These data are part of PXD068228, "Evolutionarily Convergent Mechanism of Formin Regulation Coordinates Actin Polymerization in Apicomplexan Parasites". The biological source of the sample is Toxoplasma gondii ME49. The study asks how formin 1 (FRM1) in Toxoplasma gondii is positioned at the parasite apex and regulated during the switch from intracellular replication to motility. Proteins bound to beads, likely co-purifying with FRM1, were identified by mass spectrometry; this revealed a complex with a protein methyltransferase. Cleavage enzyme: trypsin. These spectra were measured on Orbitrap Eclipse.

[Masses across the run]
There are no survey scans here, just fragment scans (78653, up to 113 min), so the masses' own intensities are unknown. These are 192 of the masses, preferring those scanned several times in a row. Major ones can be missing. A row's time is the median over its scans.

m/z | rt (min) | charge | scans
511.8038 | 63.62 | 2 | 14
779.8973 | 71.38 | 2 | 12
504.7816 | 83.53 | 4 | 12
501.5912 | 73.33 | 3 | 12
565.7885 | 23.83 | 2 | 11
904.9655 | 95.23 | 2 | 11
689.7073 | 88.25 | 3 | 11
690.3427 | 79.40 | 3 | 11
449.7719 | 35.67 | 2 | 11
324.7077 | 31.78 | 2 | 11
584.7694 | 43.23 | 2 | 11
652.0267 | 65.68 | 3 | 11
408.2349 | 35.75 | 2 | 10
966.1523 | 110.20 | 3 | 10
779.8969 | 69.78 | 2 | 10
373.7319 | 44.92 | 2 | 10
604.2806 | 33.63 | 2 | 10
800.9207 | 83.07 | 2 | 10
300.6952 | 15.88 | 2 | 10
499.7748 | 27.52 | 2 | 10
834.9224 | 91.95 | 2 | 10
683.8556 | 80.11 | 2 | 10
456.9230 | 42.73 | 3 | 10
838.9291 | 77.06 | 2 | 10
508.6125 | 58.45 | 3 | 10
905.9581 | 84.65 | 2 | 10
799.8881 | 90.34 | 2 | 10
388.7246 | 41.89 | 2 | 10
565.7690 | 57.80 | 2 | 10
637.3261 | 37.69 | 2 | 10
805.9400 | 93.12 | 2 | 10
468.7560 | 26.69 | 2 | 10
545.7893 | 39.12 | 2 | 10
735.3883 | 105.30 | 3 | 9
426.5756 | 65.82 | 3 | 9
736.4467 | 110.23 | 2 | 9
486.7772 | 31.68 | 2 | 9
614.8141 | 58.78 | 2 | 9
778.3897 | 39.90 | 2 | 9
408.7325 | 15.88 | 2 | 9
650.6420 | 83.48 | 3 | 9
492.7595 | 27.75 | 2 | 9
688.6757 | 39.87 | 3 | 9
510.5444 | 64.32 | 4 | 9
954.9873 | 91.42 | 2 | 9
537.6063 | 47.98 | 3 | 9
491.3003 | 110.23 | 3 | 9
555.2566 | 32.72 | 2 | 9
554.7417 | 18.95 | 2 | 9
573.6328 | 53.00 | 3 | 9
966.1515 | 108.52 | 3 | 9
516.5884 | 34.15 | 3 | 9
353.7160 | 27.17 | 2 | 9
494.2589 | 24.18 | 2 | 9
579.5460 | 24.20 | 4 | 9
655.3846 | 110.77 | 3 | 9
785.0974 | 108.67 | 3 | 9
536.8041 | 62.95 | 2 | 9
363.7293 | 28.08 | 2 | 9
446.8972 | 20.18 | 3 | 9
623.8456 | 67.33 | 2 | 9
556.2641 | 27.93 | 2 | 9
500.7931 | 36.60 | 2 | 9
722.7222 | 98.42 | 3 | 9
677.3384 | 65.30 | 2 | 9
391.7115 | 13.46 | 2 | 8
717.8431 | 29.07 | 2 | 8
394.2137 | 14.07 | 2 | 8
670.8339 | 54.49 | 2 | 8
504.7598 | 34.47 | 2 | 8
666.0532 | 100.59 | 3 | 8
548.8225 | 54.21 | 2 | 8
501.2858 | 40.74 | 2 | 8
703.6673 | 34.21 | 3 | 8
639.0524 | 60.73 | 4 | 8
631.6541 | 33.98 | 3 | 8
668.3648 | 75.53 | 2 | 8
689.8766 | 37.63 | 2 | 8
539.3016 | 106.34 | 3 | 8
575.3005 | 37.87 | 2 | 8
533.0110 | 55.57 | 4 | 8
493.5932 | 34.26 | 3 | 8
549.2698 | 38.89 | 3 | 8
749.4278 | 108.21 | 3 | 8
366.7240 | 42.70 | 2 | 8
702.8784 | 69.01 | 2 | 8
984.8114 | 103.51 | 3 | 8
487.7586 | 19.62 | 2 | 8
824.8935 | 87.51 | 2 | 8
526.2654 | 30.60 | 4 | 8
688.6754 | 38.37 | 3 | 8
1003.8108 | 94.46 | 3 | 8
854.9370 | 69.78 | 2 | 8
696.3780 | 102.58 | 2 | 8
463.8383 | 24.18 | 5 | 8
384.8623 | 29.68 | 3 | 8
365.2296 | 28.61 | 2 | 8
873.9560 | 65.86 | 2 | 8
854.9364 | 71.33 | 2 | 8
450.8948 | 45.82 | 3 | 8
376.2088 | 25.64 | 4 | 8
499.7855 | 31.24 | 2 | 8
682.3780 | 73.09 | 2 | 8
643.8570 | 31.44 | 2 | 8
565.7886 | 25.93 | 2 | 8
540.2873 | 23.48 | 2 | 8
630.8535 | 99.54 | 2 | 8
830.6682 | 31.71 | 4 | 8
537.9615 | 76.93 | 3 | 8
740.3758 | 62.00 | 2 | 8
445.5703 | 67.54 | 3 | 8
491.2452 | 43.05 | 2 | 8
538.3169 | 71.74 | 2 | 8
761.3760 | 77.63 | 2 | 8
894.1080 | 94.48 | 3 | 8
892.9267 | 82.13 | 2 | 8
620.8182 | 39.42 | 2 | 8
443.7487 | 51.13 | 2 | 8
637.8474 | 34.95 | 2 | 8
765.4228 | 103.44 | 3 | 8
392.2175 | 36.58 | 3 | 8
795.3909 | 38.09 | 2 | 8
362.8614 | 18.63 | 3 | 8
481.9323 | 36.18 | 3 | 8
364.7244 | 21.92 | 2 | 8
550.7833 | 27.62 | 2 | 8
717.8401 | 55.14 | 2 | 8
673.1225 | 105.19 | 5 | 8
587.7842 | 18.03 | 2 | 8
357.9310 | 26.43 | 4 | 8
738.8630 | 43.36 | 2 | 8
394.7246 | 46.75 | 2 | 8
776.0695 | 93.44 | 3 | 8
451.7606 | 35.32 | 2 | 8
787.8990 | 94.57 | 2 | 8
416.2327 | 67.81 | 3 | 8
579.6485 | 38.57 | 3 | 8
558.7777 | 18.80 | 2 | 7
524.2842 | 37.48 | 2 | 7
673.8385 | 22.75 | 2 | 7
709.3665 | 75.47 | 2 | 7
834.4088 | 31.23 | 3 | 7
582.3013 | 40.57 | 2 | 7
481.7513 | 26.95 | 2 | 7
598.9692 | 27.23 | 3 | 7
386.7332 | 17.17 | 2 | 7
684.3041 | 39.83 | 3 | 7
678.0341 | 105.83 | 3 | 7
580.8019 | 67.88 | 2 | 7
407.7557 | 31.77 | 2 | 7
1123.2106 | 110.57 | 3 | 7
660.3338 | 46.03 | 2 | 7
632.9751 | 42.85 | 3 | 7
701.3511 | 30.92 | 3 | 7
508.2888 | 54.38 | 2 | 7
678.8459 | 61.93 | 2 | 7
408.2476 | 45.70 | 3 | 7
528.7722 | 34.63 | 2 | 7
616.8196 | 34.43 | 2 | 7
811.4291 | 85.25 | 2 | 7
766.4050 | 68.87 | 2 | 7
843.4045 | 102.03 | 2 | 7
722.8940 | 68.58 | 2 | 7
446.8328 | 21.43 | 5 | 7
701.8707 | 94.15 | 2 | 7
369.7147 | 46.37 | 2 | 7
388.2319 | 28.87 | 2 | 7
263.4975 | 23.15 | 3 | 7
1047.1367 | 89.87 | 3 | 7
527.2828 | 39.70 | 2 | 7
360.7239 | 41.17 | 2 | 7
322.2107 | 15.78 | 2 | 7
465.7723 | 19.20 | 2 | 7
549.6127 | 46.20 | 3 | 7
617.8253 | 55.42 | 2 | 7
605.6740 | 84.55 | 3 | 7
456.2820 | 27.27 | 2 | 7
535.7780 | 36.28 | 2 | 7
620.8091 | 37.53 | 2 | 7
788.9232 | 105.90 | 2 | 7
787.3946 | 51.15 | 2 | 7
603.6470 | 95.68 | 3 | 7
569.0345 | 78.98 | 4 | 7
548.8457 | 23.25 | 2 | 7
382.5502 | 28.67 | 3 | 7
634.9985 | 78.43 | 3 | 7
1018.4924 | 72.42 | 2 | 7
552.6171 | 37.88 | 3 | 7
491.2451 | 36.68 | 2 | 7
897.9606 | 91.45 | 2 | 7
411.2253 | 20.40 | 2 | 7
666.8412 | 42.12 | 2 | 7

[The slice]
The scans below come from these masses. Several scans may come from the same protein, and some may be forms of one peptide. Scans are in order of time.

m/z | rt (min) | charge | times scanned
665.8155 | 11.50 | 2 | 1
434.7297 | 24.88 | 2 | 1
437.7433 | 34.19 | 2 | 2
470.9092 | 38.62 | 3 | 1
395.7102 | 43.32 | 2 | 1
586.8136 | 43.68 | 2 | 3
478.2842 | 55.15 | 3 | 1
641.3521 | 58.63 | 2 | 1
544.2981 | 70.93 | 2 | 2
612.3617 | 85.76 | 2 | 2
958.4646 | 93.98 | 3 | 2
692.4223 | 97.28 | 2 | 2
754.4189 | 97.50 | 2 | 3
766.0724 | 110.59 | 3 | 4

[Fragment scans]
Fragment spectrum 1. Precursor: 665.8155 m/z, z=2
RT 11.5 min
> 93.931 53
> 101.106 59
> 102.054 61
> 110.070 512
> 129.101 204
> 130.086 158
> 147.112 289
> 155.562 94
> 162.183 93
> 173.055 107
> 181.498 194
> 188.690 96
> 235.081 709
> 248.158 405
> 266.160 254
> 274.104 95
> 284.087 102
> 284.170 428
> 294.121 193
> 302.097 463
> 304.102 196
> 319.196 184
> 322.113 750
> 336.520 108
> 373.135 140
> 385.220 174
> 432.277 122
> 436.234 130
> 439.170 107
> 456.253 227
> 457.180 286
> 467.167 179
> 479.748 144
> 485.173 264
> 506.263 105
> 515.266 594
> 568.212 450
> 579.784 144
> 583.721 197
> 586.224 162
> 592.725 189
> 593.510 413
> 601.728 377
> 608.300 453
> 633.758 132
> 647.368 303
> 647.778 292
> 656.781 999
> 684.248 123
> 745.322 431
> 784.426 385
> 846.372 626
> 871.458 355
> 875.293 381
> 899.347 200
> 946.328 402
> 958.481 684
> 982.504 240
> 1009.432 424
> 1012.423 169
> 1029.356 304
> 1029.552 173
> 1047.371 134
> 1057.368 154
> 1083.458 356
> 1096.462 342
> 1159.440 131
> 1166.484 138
Candidate: DGEASSHSQLATK, near certain, 99%
From: Transmembrane protein (TGME49_206540, S8F8P1)
Ions assigned: immonium K at 101.11, immonium E at 102.05, immonium H at 110.07, y(1)-H2O at 129.10, y(1)-NH3 at 130.09, y(1) at 147.11, b(2) at 173.06, y(2) at 248.16, a(3) at 274.10, b(3)-H2O at 284.09, b(3) at 302.10, y(3) at 319.20, b(4) at 373.14, y(4) at 432.28, y(8)^2+ at 436.23, y(9)^2+ at 479.75, y(10)-H2O^2+ at 506.26, y(10)^2+ at 515.27, y(11)^2+ at 579.78, y(12)^2+ at 608.30, y(6) at 647.37, b(7) at 684.25, y(7) at 784.43, y(8) at 871.46, b(9) at 899.35, y(9) at 958.48, b(10) at 1012.42, b(11) at 1083.46, b(12)-H2O at 1166.48

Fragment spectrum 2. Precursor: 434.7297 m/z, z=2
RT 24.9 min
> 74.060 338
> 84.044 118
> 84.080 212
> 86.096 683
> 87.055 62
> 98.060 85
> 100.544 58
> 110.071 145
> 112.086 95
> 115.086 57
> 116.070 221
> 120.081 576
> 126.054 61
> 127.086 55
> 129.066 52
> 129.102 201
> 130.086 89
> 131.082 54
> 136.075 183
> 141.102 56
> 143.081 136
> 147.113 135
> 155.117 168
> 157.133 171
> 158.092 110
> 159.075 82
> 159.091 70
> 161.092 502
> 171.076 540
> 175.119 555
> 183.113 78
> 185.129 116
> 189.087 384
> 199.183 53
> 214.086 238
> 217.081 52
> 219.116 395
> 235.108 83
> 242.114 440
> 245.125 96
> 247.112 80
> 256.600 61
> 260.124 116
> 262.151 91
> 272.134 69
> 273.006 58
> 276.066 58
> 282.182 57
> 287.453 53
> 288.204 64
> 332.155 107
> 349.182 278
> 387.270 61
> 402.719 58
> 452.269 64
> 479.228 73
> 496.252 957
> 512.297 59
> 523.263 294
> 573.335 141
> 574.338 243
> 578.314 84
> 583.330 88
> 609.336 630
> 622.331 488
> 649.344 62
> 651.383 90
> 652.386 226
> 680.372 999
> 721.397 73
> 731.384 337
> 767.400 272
Candidate: TSALFSSR, near certain, 99%
From: Mitochondrial carrier superfamily protein (TGME49_216660, A0A125YFT1)
Ions assigned: a(1) at 74.06, immonium L/I at 86.10, immonium R-NH3 at 112.09, immonium F at 120.08, int(SA-CO) at 131.08, int(AL-CO) at 157.13, y(1)-NH3 at 158.09, int(SA) at 159.08, a(2) at 161.09, b(2)-H2O at 171.08, y(1) at 175.12, int(AL) at 185.13, b(2) at 189.09, int(FS) at 235.11, b(3)-H2O at 242.11, y(2)-NH3 at 245.13, b(3) at 260.12, y(2) at 262.15, y(3)-NH3 at 332.16, y(3) at 349.18, y(4)-NH3 at 479.23, y(4) at 496.25, y(5) at 609.34, y(6) at 680.37, y(7) at 767.40

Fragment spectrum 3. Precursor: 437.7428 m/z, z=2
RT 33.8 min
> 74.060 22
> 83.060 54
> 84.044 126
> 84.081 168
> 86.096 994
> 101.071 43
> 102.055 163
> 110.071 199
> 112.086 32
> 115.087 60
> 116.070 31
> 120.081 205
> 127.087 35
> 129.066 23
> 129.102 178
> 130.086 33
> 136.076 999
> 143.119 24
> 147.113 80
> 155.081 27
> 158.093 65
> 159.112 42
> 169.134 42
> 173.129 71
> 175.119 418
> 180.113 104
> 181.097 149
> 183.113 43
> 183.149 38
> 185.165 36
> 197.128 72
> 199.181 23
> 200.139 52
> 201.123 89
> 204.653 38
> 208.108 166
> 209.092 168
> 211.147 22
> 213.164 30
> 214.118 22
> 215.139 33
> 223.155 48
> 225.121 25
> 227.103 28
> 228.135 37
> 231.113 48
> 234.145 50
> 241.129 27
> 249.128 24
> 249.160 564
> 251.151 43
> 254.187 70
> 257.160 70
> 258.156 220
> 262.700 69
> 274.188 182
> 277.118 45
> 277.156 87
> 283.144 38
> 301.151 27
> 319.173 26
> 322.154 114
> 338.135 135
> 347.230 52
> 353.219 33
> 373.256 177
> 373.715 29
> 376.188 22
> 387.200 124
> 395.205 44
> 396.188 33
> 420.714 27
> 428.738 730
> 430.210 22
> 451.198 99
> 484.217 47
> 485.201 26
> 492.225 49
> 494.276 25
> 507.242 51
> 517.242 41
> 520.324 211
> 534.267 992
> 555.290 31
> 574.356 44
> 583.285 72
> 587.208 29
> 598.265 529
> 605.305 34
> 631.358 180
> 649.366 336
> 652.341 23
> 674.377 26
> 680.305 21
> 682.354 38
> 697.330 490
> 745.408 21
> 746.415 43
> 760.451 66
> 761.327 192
Candidate: QPEFVVR, near certain, 99%
From: Transmembrane protein (TGME49_206540, S8F8P1)
Ions assigned: immonium E-H2O at 84.04, a(1) at 101.07, immonium E at 102.06, immonium R-NH3 at 112.09, immonium F at 120.08, y(1)-NH3 at 158.09, y(1) at 175.12, b(2)-H2O at 208.11, b(2)-NH3 at 209.09, y(2)-NH3 at 257.16, y(2) at 274.19, b(3)-NH3 at 338.14, y(3) at 373.26, y(6)^2+ at 373.72, int(EFV) at 376.19, precursor-H2O^2+ at 428.74, b(4)-H2O at 484.22, b(4)-NH3 at 485.20, y(4) at 520.32, b(5)-H2O at 583.29, y(5)-H2O at 631.36, y(5) at 649.37, b(6)-H2O at 682.35, y(6) at 746.42

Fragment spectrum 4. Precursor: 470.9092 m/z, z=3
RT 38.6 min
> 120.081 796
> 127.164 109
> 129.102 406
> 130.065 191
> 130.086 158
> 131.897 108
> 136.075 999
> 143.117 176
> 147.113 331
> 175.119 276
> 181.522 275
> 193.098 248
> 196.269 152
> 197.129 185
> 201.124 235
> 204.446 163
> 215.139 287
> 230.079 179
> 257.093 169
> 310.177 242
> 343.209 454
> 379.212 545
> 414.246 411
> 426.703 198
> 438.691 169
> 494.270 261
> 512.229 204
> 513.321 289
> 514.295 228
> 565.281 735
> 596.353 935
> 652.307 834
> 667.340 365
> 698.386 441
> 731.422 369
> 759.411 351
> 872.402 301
Candidate: SRVPVGYSGEFGR, near certain, 99%
From: Transmembrane protein (TGME49_206540, S8F8P1)
Ions assigned: immonium F at 120.08, immonium Y at 136.08, y(1) at 175.12, int(VP) at 197.13, b(3) at 343.21, y(3) at 379.21, y(5) at 565.28, b(6) at 596.35, y(6) at 652.31, a(7) at 731.42, b(7) at 759.41, y(8) at 872.40

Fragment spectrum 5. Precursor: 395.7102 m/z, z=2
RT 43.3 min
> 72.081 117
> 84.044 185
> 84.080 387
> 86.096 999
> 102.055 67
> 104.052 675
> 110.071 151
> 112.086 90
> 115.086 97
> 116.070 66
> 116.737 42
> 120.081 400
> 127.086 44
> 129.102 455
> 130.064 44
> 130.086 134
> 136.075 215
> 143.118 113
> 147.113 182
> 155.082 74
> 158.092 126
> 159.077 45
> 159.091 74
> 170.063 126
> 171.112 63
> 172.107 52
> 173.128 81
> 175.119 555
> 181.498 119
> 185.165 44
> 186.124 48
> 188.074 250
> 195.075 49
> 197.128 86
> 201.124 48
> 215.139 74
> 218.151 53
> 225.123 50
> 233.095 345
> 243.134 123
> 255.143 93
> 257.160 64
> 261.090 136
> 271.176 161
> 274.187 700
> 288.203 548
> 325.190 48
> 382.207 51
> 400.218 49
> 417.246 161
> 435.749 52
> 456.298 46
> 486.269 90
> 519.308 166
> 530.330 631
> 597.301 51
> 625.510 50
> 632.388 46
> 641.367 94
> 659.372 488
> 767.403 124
Candidate: [+42.0106]-M[+15.9949]ANVVAK, long shot, 25%; else GISDELR via the M+1 peak, long shot, 10%; else none of these, likely, 65%
More than one peptide fits the precursor and some of the fragments.
From: Ribosomal protein l7/l12 c-terminal domain-containing protein (TGME49_251950, S8ESH2), if the peptide is right
Ions assigned (best match): immonium V at 72.08, immonium K-NH3 at 84.08, immonium M at 104.05, y(1)-H2O at 129.10, y(1)-NH3 at 130.09, y(1) at 147.11, y(2)-NH3 at 201.12, y(2) at 218.15, a(2) at 233.10, y(5)-NH3^2+ at 257.16, b(2) at 261.09, y(5) at 530.33

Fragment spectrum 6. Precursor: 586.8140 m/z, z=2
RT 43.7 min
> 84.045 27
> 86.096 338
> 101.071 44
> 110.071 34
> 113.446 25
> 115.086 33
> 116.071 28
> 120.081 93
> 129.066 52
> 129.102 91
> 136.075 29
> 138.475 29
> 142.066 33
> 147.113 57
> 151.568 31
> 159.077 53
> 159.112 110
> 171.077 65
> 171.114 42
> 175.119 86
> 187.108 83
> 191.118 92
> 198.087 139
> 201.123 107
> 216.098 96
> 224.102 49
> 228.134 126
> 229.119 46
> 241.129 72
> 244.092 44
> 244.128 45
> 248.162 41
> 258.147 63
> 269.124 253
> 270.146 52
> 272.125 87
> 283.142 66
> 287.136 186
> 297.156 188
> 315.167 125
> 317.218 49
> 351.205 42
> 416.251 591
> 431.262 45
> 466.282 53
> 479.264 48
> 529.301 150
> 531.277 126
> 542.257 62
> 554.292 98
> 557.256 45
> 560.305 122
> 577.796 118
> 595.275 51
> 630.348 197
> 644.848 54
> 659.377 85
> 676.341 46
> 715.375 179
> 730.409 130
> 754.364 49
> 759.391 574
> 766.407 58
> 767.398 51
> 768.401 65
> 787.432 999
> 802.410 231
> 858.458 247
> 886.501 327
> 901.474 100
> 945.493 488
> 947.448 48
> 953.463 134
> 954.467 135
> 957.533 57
Candidate: GASAVGAVENAVK, very likely, 90%
From: Mitochondrial carrier superfamily protein (TGME49_216660, A0A125YFT1)
Ions assigned: immonium E-H2O at 84.05, a(2) at 101.07, b(2) at 129.07, y(1)-H2O at 129.10, y(1) at 147.11, b(3)-H2O at 198.09, b(3) at 216.10, int(SAV) at 258.15, b(4)-H2O at 269.12, b(4) at 287.14, y(3) at 317.22, y(4) at 431.26, y(5) at 560.31, y(6) at 659.38, y(7) at 730.41, y(8) at 787.43, y(9) at 886.50, y(10) at 957.53
Likely co-fragmented peptide: GGISVEVDPATK/2 at m/z 586.81, with b(3) at 228.13, y(2) at 248.16, b(4) at 315.17, y(4) at 416.25, y(5) at 531.28, y(6) at 630.35, y(7) at 759.39, y(8) at 858.46, y(9) at 945.49

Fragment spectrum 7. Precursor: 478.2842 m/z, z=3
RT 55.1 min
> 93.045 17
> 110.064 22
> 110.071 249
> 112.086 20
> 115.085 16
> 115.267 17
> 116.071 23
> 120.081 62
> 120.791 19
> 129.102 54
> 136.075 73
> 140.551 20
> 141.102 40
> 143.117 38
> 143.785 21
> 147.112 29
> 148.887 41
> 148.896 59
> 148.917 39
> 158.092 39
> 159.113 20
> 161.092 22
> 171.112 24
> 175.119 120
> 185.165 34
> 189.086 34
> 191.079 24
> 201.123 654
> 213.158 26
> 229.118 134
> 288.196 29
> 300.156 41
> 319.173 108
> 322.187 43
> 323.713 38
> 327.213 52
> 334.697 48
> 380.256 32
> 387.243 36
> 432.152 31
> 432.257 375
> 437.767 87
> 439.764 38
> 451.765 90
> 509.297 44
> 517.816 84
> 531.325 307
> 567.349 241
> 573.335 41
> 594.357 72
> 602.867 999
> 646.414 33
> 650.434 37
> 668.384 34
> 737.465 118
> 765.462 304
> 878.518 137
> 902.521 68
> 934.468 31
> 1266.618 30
Candidate: DLAVRPLHVLSGR, near certain, 99%
From: Mitochondrial carrier superfamily protein (TGME49_216660, A0A125YFT1)
Ions assigned: immonium H at 110.07, immonium R-NH3 at 112.09, int(AV-CO) at 143.12, y(1)-NH3 at 158.09, int(AV) at 171.11, y(1) at 175.12, int(VL-CO) at 185.17, a(2) at 201.12, int(VL) at 213.16, b(2) at 229.12, b(3) at 300.16, y(3) at 319.17, int(AVR) at 327.21, y(6)^2+ at 334.70, y(4) at 432.26, y(8)^2+ at 439.76, b(8)^2+ at 451.77, y(9)-NH3^2+ at 509.30, y(9)^2+ at 517.82, y(5) at 531.33, y(10)^2+ at 567.35, y(11)-NH3^2+ at 594.36, y(11)^2+ at 602.87, y(6) at 668.38, a(7) at 737.47, b(7) at 765.46, y(8) at 878.52, b(8) at 902.52

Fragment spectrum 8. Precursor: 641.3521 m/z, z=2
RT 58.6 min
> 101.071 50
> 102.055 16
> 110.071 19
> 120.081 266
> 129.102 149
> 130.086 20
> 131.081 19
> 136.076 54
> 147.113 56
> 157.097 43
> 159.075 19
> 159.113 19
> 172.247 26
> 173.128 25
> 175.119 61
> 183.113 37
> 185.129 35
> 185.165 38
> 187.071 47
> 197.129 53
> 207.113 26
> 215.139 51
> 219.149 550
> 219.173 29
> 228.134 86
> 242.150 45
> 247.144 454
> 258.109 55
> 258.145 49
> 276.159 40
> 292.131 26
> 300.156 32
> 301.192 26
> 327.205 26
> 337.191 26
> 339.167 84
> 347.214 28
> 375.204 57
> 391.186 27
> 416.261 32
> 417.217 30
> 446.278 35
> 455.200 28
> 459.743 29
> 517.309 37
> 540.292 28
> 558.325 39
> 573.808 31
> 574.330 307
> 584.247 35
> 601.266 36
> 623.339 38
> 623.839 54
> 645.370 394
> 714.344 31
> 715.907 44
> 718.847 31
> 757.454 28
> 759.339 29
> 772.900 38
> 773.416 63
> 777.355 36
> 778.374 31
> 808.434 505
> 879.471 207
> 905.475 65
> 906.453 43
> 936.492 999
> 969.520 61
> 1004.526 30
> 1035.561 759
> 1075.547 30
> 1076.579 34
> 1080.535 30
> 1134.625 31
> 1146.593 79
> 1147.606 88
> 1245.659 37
Candidate: FVVGAYAGTVAAR, near certain, 99%
From: Mitochondrial carrier superfamily protein (TGME49_216660, A0A125YFT1)
Ions assigned: immonium F at 120.08, int(VG-CO) at 129.10, int(GT-CO) at 131.08, immonium Y at 136.08, int(VG) at 157.10, int(GT) at 159.08, y(1) at 175.12, a(2) at 219.15, int(VGA) at 228.13, int(VAA) at 242.15, b(2) at 247.14, int(GTV) at 258.15, int(GAY) at 292.13, int(VVGA) at 327.21, y(4) at 416.26, y(10)-H2O^2+ at 459.74, y(5) at 517.31, y(6) at 574.33, y(7) at 645.37, y(8) at 808.43, y(9) at 879.47, y(10) at 936.49, y(11) at 1035.56, y(12) at 1134.63

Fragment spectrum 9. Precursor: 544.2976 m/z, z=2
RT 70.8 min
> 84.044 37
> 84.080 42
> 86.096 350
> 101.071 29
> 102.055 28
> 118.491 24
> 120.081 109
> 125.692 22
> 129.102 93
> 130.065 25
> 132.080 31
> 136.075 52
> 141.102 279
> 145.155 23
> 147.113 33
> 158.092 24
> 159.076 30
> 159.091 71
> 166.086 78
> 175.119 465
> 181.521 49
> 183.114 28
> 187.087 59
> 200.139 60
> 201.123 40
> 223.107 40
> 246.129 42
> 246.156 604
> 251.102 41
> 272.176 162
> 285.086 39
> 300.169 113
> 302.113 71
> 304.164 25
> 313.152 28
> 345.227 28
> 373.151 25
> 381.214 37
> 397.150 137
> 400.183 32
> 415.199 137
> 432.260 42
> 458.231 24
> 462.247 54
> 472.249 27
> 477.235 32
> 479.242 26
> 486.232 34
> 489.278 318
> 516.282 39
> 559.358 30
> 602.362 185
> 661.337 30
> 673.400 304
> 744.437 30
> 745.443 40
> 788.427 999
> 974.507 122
Candidate: LWDAIGSGLR, near certain, 99%
From: Mitochondrial carrier superfamily protein (TGME49_216660, A0A125YFT1)
Ions assigned: immonium L/I at 86.10, y(1)-NH3 at 158.09, immonium W at 159.09, y(1) at 175.12, a(2) at 272.18, b(2) at 300.17, int(WD) at 302.11, y(3) at 345.23, int(WDA) at 373.15, b(3) at 415.20, y(4) at 432.26, y(5)-NH3 at 472.25, y(9)-NH3^2+ at 479.24, b(4) at 486.23, y(5) at 489.28, y(6) at 602.36, y(7) at 673.40, y(8) at 788.43, y(9) at 974.51

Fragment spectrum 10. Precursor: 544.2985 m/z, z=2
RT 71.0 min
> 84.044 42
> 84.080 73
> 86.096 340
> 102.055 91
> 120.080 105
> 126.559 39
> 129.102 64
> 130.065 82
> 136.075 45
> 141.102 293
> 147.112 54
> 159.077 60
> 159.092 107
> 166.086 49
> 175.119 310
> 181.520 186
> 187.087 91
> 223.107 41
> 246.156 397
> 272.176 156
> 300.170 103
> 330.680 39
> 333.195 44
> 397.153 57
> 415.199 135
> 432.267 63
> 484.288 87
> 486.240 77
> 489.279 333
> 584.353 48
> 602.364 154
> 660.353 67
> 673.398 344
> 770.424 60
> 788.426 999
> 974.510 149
The same precursor as scan 9 and at about the same time. Recurring here: that scan's b(3), b(4), y(1), y(5), y(6), y(7), y(8) and y(9).
Candidate: LWDAIGSGLR, near certain, 99%
From: Mitochondrial carrier superfamily protein (TGME49_216660, A0A125YFT1)
Ions assigned: immonium L/I at 86.10, immonium W at 159.09, y(1) at 175.12, a(2) at 272.18, b(2) at 300.17, b(3) at 415.20, b(4) at 486.24, y(5) at 489.28, y(6)-H2O at 584.35, y(6) at 602.36, y(7) at 673.40, y(8)-H2O at 770.42, y(8) at 788.43, y(9) at 974.51

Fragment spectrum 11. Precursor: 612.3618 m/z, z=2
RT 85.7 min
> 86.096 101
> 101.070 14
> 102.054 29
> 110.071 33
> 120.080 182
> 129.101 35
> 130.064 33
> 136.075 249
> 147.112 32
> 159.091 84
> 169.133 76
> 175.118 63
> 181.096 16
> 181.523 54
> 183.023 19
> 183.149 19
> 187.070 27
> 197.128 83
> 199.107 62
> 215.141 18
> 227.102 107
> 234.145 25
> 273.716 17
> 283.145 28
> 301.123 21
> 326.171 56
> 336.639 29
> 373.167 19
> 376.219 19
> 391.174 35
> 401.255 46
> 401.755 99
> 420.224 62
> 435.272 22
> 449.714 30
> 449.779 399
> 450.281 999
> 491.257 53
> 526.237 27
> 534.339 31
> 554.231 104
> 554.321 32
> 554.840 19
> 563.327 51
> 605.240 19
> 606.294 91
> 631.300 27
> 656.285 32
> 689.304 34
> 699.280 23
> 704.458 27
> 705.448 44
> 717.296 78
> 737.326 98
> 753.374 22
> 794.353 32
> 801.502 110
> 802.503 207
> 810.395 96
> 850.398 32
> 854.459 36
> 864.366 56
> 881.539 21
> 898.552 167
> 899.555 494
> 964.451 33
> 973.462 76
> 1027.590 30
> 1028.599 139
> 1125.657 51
Candidate: VPEPPGLVFLR, near certain, 99%
From: Transmembrane protein (TGME49_206540, S8F8P1)
Ions assigned: immonium L/I at 86.10, immonium E at 102.05, immonium F at 120.08, a(2) at 169.13, y(1) at 175.12, b(2) at 197.13, b(3) at 326.17, y(7)^2+ at 401.26, y(3) at 435.27, y(8)^2+ at 449.78, y(4) at 534.34, y(10)-NH3^2+ at 554.32, y(6) at 704.46, y(7) at 801.50, y(8)-NH3 at 881.54, y(8) at 898.55, y(9) at 1027.59

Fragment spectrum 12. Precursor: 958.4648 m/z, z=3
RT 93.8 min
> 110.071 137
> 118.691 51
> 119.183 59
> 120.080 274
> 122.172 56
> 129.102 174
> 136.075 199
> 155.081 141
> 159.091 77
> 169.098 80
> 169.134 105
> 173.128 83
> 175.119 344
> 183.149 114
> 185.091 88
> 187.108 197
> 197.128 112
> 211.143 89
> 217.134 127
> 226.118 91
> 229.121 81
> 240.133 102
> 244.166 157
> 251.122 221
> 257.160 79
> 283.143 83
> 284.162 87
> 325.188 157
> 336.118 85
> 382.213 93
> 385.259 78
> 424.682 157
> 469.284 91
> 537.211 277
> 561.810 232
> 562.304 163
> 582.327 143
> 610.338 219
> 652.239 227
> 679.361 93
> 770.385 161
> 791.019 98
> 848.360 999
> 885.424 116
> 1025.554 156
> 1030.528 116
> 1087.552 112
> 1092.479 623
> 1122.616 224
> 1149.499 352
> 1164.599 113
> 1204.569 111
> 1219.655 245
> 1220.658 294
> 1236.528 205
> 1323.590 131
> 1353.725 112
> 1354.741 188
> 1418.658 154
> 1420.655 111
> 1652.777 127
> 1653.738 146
Candidate: SVLPLNGLSPVQEESSSGPFPVDSC[+57.0215]DR, very likely, 90%
From: Transmembrane protein (TGME49_206540, S8F8P1)
Ions assigned: immonium F at 120.08, b(2)-H2O at 169.10, y(1) at 175.12, b(2) at 187.11, int(SPV) at 284.16, int(PLN) at 325.19, y(7)^2+ at 424.68, y(4) at 537.21, int(PLNGLS) at 582.33, y(5) at 652.24, y(7) at 848.36, y(9) at 1092.48, y(10) at 1149.50, y(11) at 1236.53
Likely co-fragmented peptide: RAAAVADDIFGSEDFSPPPMNVAGAPLR/3 at m/z 957.81, with b(8) at 770.39, y(10) at 1025.55, b(10) at 1030.53, b(11) at 1087.55, y(11) at 1122.62, y(12) at 1219.66, b(14) at 1418.66

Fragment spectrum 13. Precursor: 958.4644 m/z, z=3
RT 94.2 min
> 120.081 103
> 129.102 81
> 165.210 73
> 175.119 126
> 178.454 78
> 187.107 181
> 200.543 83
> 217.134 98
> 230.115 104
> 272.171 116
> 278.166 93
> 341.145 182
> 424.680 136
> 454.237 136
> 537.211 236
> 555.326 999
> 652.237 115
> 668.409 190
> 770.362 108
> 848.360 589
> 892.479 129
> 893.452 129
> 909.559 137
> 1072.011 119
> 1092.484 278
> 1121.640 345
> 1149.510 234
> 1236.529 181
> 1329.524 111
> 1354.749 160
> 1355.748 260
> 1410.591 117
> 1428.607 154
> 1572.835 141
Same precursor as scan 12 and at about the same time. The peaks in common include scan 12's y(1), y(4), y(5), y(7), y(7)^2+, y(9), y(10) and y(11).
Candidate: SVLPLNGLSPVQEESSSGPFPVDSC[+57.0215]DR, very likely, 90%
From: Transmembrane protein (TGME49_206540, S8F8P1)
Ions assigned: immonium F at 120.08, y(1) at 175.12, b(2) at 187.11, y(7)^2+ at 424.68, y(4) at 537.21, y(5) at 652.24, y(7) at 848.36, y(9) at 1092.48, y(10) at 1149.51, y(11) at 1236.53, y(13) at 1410.59

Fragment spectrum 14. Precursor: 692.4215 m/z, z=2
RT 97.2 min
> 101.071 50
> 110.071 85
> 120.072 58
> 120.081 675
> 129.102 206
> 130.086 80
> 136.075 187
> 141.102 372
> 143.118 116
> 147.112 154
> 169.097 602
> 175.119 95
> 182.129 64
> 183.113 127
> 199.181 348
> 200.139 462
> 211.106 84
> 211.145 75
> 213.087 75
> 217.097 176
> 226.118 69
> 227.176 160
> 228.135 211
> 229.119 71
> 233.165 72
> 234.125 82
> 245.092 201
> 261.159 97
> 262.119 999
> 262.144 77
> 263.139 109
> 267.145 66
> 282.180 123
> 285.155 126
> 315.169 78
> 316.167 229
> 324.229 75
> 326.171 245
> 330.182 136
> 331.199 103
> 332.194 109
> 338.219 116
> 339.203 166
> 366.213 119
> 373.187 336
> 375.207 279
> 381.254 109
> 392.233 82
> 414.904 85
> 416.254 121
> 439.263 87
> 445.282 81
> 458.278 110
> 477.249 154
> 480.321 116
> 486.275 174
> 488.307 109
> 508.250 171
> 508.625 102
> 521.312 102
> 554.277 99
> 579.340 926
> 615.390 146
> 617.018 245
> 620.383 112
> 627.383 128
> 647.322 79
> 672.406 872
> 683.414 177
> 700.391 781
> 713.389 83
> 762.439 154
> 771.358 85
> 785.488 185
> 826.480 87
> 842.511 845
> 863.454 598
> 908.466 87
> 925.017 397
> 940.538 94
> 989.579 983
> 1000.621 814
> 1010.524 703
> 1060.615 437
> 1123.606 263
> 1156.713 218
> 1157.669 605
Candidate: ILPAFGIGGILNAK, near certain, 99%
From: Mitochondrial carrier superfamily protein (TGME49_216660, A0A125YFT1)
Ions assigned: immonium F at 120.08, y(1)-H2O at 129.10, y(1)-NH3 at 130.09, y(1) at 147.11, a(2) at 199.18, y(2)-H2O at 200.14, b(2) at 227.18, int(GIG) at 228.14, int(LPA) at 282.18, int(GIGG) at 285.16, y(3)-NH3 at 315.17, int(PAF) at 316.17, b(3) at 324.23, y(3) at 332.19, int(PAFG) at 373.19, y(4) at 445.28, int(PAFGI) at 486.28, y(12)^2+ at 579.34, y(7) at 672.41, precursor-H2O^2+ at 683.41, y(8) at 785.49, b(9) at 826.48, y(9) at 842.51, y(10) at 989.58, y(11) at 1060.62, y(12) at 1157.67
Likely co-fragmented peptide: FNIFYPDLIDK/2 at m/z 692.86, with b(2) at 262.12, y(4) at 488.31, y(6) at 700.39, y(7) at 863.45, y(8) at 1010.52, y(9) at 1123.61

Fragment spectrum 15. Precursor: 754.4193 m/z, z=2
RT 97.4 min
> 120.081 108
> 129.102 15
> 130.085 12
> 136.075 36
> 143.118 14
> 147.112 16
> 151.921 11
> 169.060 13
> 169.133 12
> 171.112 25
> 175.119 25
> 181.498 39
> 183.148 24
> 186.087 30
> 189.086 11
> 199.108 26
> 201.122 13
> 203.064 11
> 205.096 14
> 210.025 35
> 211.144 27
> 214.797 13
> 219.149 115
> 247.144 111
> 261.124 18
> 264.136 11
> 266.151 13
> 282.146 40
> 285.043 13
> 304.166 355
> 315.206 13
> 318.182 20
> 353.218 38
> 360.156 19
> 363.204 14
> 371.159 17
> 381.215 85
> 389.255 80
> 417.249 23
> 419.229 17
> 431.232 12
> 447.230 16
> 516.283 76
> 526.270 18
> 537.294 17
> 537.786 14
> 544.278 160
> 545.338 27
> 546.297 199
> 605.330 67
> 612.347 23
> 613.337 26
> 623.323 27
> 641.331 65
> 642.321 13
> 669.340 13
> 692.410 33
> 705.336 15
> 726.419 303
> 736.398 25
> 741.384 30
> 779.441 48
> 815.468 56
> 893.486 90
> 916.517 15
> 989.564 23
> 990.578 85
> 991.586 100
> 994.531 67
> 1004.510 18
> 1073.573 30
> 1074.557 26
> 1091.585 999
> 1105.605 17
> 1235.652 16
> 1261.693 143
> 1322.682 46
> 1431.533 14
Candidate: VFGLPTNSFASVLR, near certain, 99%
From: Transmembrane protein (TGME49_206540, S8F8P1)
Ions assigned: immonium F at 120.08, int(GL-CO) at 143.12, int(GL) at 171.11, y(1) at 175.12, int(LP-CO) at 183.15, int(PT) at 199.11, int(FG) at 205.10, int(LP) at 211.14, a(2) at 219.15, b(2) at 247.14, b(3) at 304.17, int(FGL) at 318.18, y(7)-H2O^2+ at 381.22, a(4) at 389.26, b(4) at 417.25, y(10)-H2O^2+ at 537.29, y(10)-NH3^2+ at 537.79, y(5) at 545.34, y(10)^2+ at 546.30, y(6) at 692.41, y(7) at 779.44, y(8) at 893.49, y(9) at 994.53, y(10)-H2O at 1073.57, y(10)-NH3 at 1074.56, y(10) at 1091.59, y(12) at 1261.69

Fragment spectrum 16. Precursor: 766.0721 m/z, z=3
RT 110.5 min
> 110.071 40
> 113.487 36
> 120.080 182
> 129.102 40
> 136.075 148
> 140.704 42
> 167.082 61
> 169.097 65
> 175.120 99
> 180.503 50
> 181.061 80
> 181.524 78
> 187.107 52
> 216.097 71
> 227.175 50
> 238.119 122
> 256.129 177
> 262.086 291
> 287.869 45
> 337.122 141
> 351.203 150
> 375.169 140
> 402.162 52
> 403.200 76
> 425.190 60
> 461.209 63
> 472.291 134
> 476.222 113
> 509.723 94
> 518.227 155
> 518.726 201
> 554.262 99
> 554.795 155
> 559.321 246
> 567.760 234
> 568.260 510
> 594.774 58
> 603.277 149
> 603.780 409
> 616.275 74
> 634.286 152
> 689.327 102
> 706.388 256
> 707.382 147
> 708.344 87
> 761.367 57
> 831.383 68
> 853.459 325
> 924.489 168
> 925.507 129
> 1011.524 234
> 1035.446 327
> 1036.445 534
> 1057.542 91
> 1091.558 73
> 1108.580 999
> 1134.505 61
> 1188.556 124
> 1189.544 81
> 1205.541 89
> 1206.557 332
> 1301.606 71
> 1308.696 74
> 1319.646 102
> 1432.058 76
Candidate: VSSFASQPALSLPSAFFSPSLR, very likely, 90%
From: Transmembrane protein (TGME49_206540, S8F8P1)
Ions assigned: immonium F at 120.08, b(2)-H2O at 169.10, y(1) at 175.12, b(2) at 187.11, b(3)-H2O at 256.13, b(4)-H2O at 403.20, y(4) at 472.29, y(10)^2+ at 554.80, y(5) at 559.32, b(7)-H2O at 689.33, y(6) at 706.39, y(7) at 853.46, y(8) at 924.49, y(9) at 1011.52, b(11)-H2O at 1057.54, y(10)-NH3 at 1091.56, y(10) at 1108.58, y(12) at 1308.70

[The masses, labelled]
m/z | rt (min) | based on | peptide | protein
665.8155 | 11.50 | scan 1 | DGEASSHSQLATK | Transmembrane protein (S8F8P1)
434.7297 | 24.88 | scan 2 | TSALFSSR | Mitochondrial carrier superfamily protein (A0A125YFT1)
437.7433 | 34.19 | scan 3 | QPEFVVR | Transmembrane protein (S8F8P1)
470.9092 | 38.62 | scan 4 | SRVPVGYSGEFGR | Transmembrane protein (S8F8P1)
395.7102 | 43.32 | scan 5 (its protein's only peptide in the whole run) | [+42.0106]-M[+15.9949]ANVVAK (only a guess) | Ribosomal protein l7/l12 c-terminal domain-containing protein (S8ESH2), if the peptide is right (rests on one peptide)
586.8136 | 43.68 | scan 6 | GASAVGAVENAVK | Mitochondrial carrier superfamily protein (A0A125YFT1)
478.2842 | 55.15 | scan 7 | DLAVRPLHVLSGR | Mitochondrial carrier superfamily protein (A0A125YFT1)
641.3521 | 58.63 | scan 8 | FVVGAYAGTVAAR | Mitochondrial carrier superfamily protein (A0A125YFT1)
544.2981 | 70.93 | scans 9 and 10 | LWDAIGSGLR | Mitochondrial carrier superfamily protein (A0A125YFT1)
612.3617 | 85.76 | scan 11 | VPEPPGLVFLR | Transmembrane protein (S8F8P1)
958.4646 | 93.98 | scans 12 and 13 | SVLPLNGLSPVQEESSSGPFPVDSC[+57.0215]DR | Transmembrane protein (S8F8P1)
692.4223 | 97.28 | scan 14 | ILPAFGIGGILNAK | Mitochondrial carrier superfamily protein (A0A125YFT1)
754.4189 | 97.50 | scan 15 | VFGLPTNSFASVLR | Transmembrane protein (S8F8P1)
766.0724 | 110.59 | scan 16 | VSSFASQPALSLPSAFFSPSLR | Transmembrane protein (S8F8P1)

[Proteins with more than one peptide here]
- Scans 1, 3, 4, 11, 12, 13, 15 and 16: 7 peptides of Transmembrane protein (TGME49_206540, S8F8P1). These scans cover residues 12-52, 54-75, 316-322, 495-505, 913-925 and 1218-1230 of its 1255 residues.
- Scans 2, 6, 7, 8, 9, 10 and 14: 6 peptides of Mitochondrial carrier superfamily protein (TGME49_216660, A0A125YFT1). These scans cover residues 82-89, 129-151, 233-245, 418-430 and 434-447 of its 461 residues.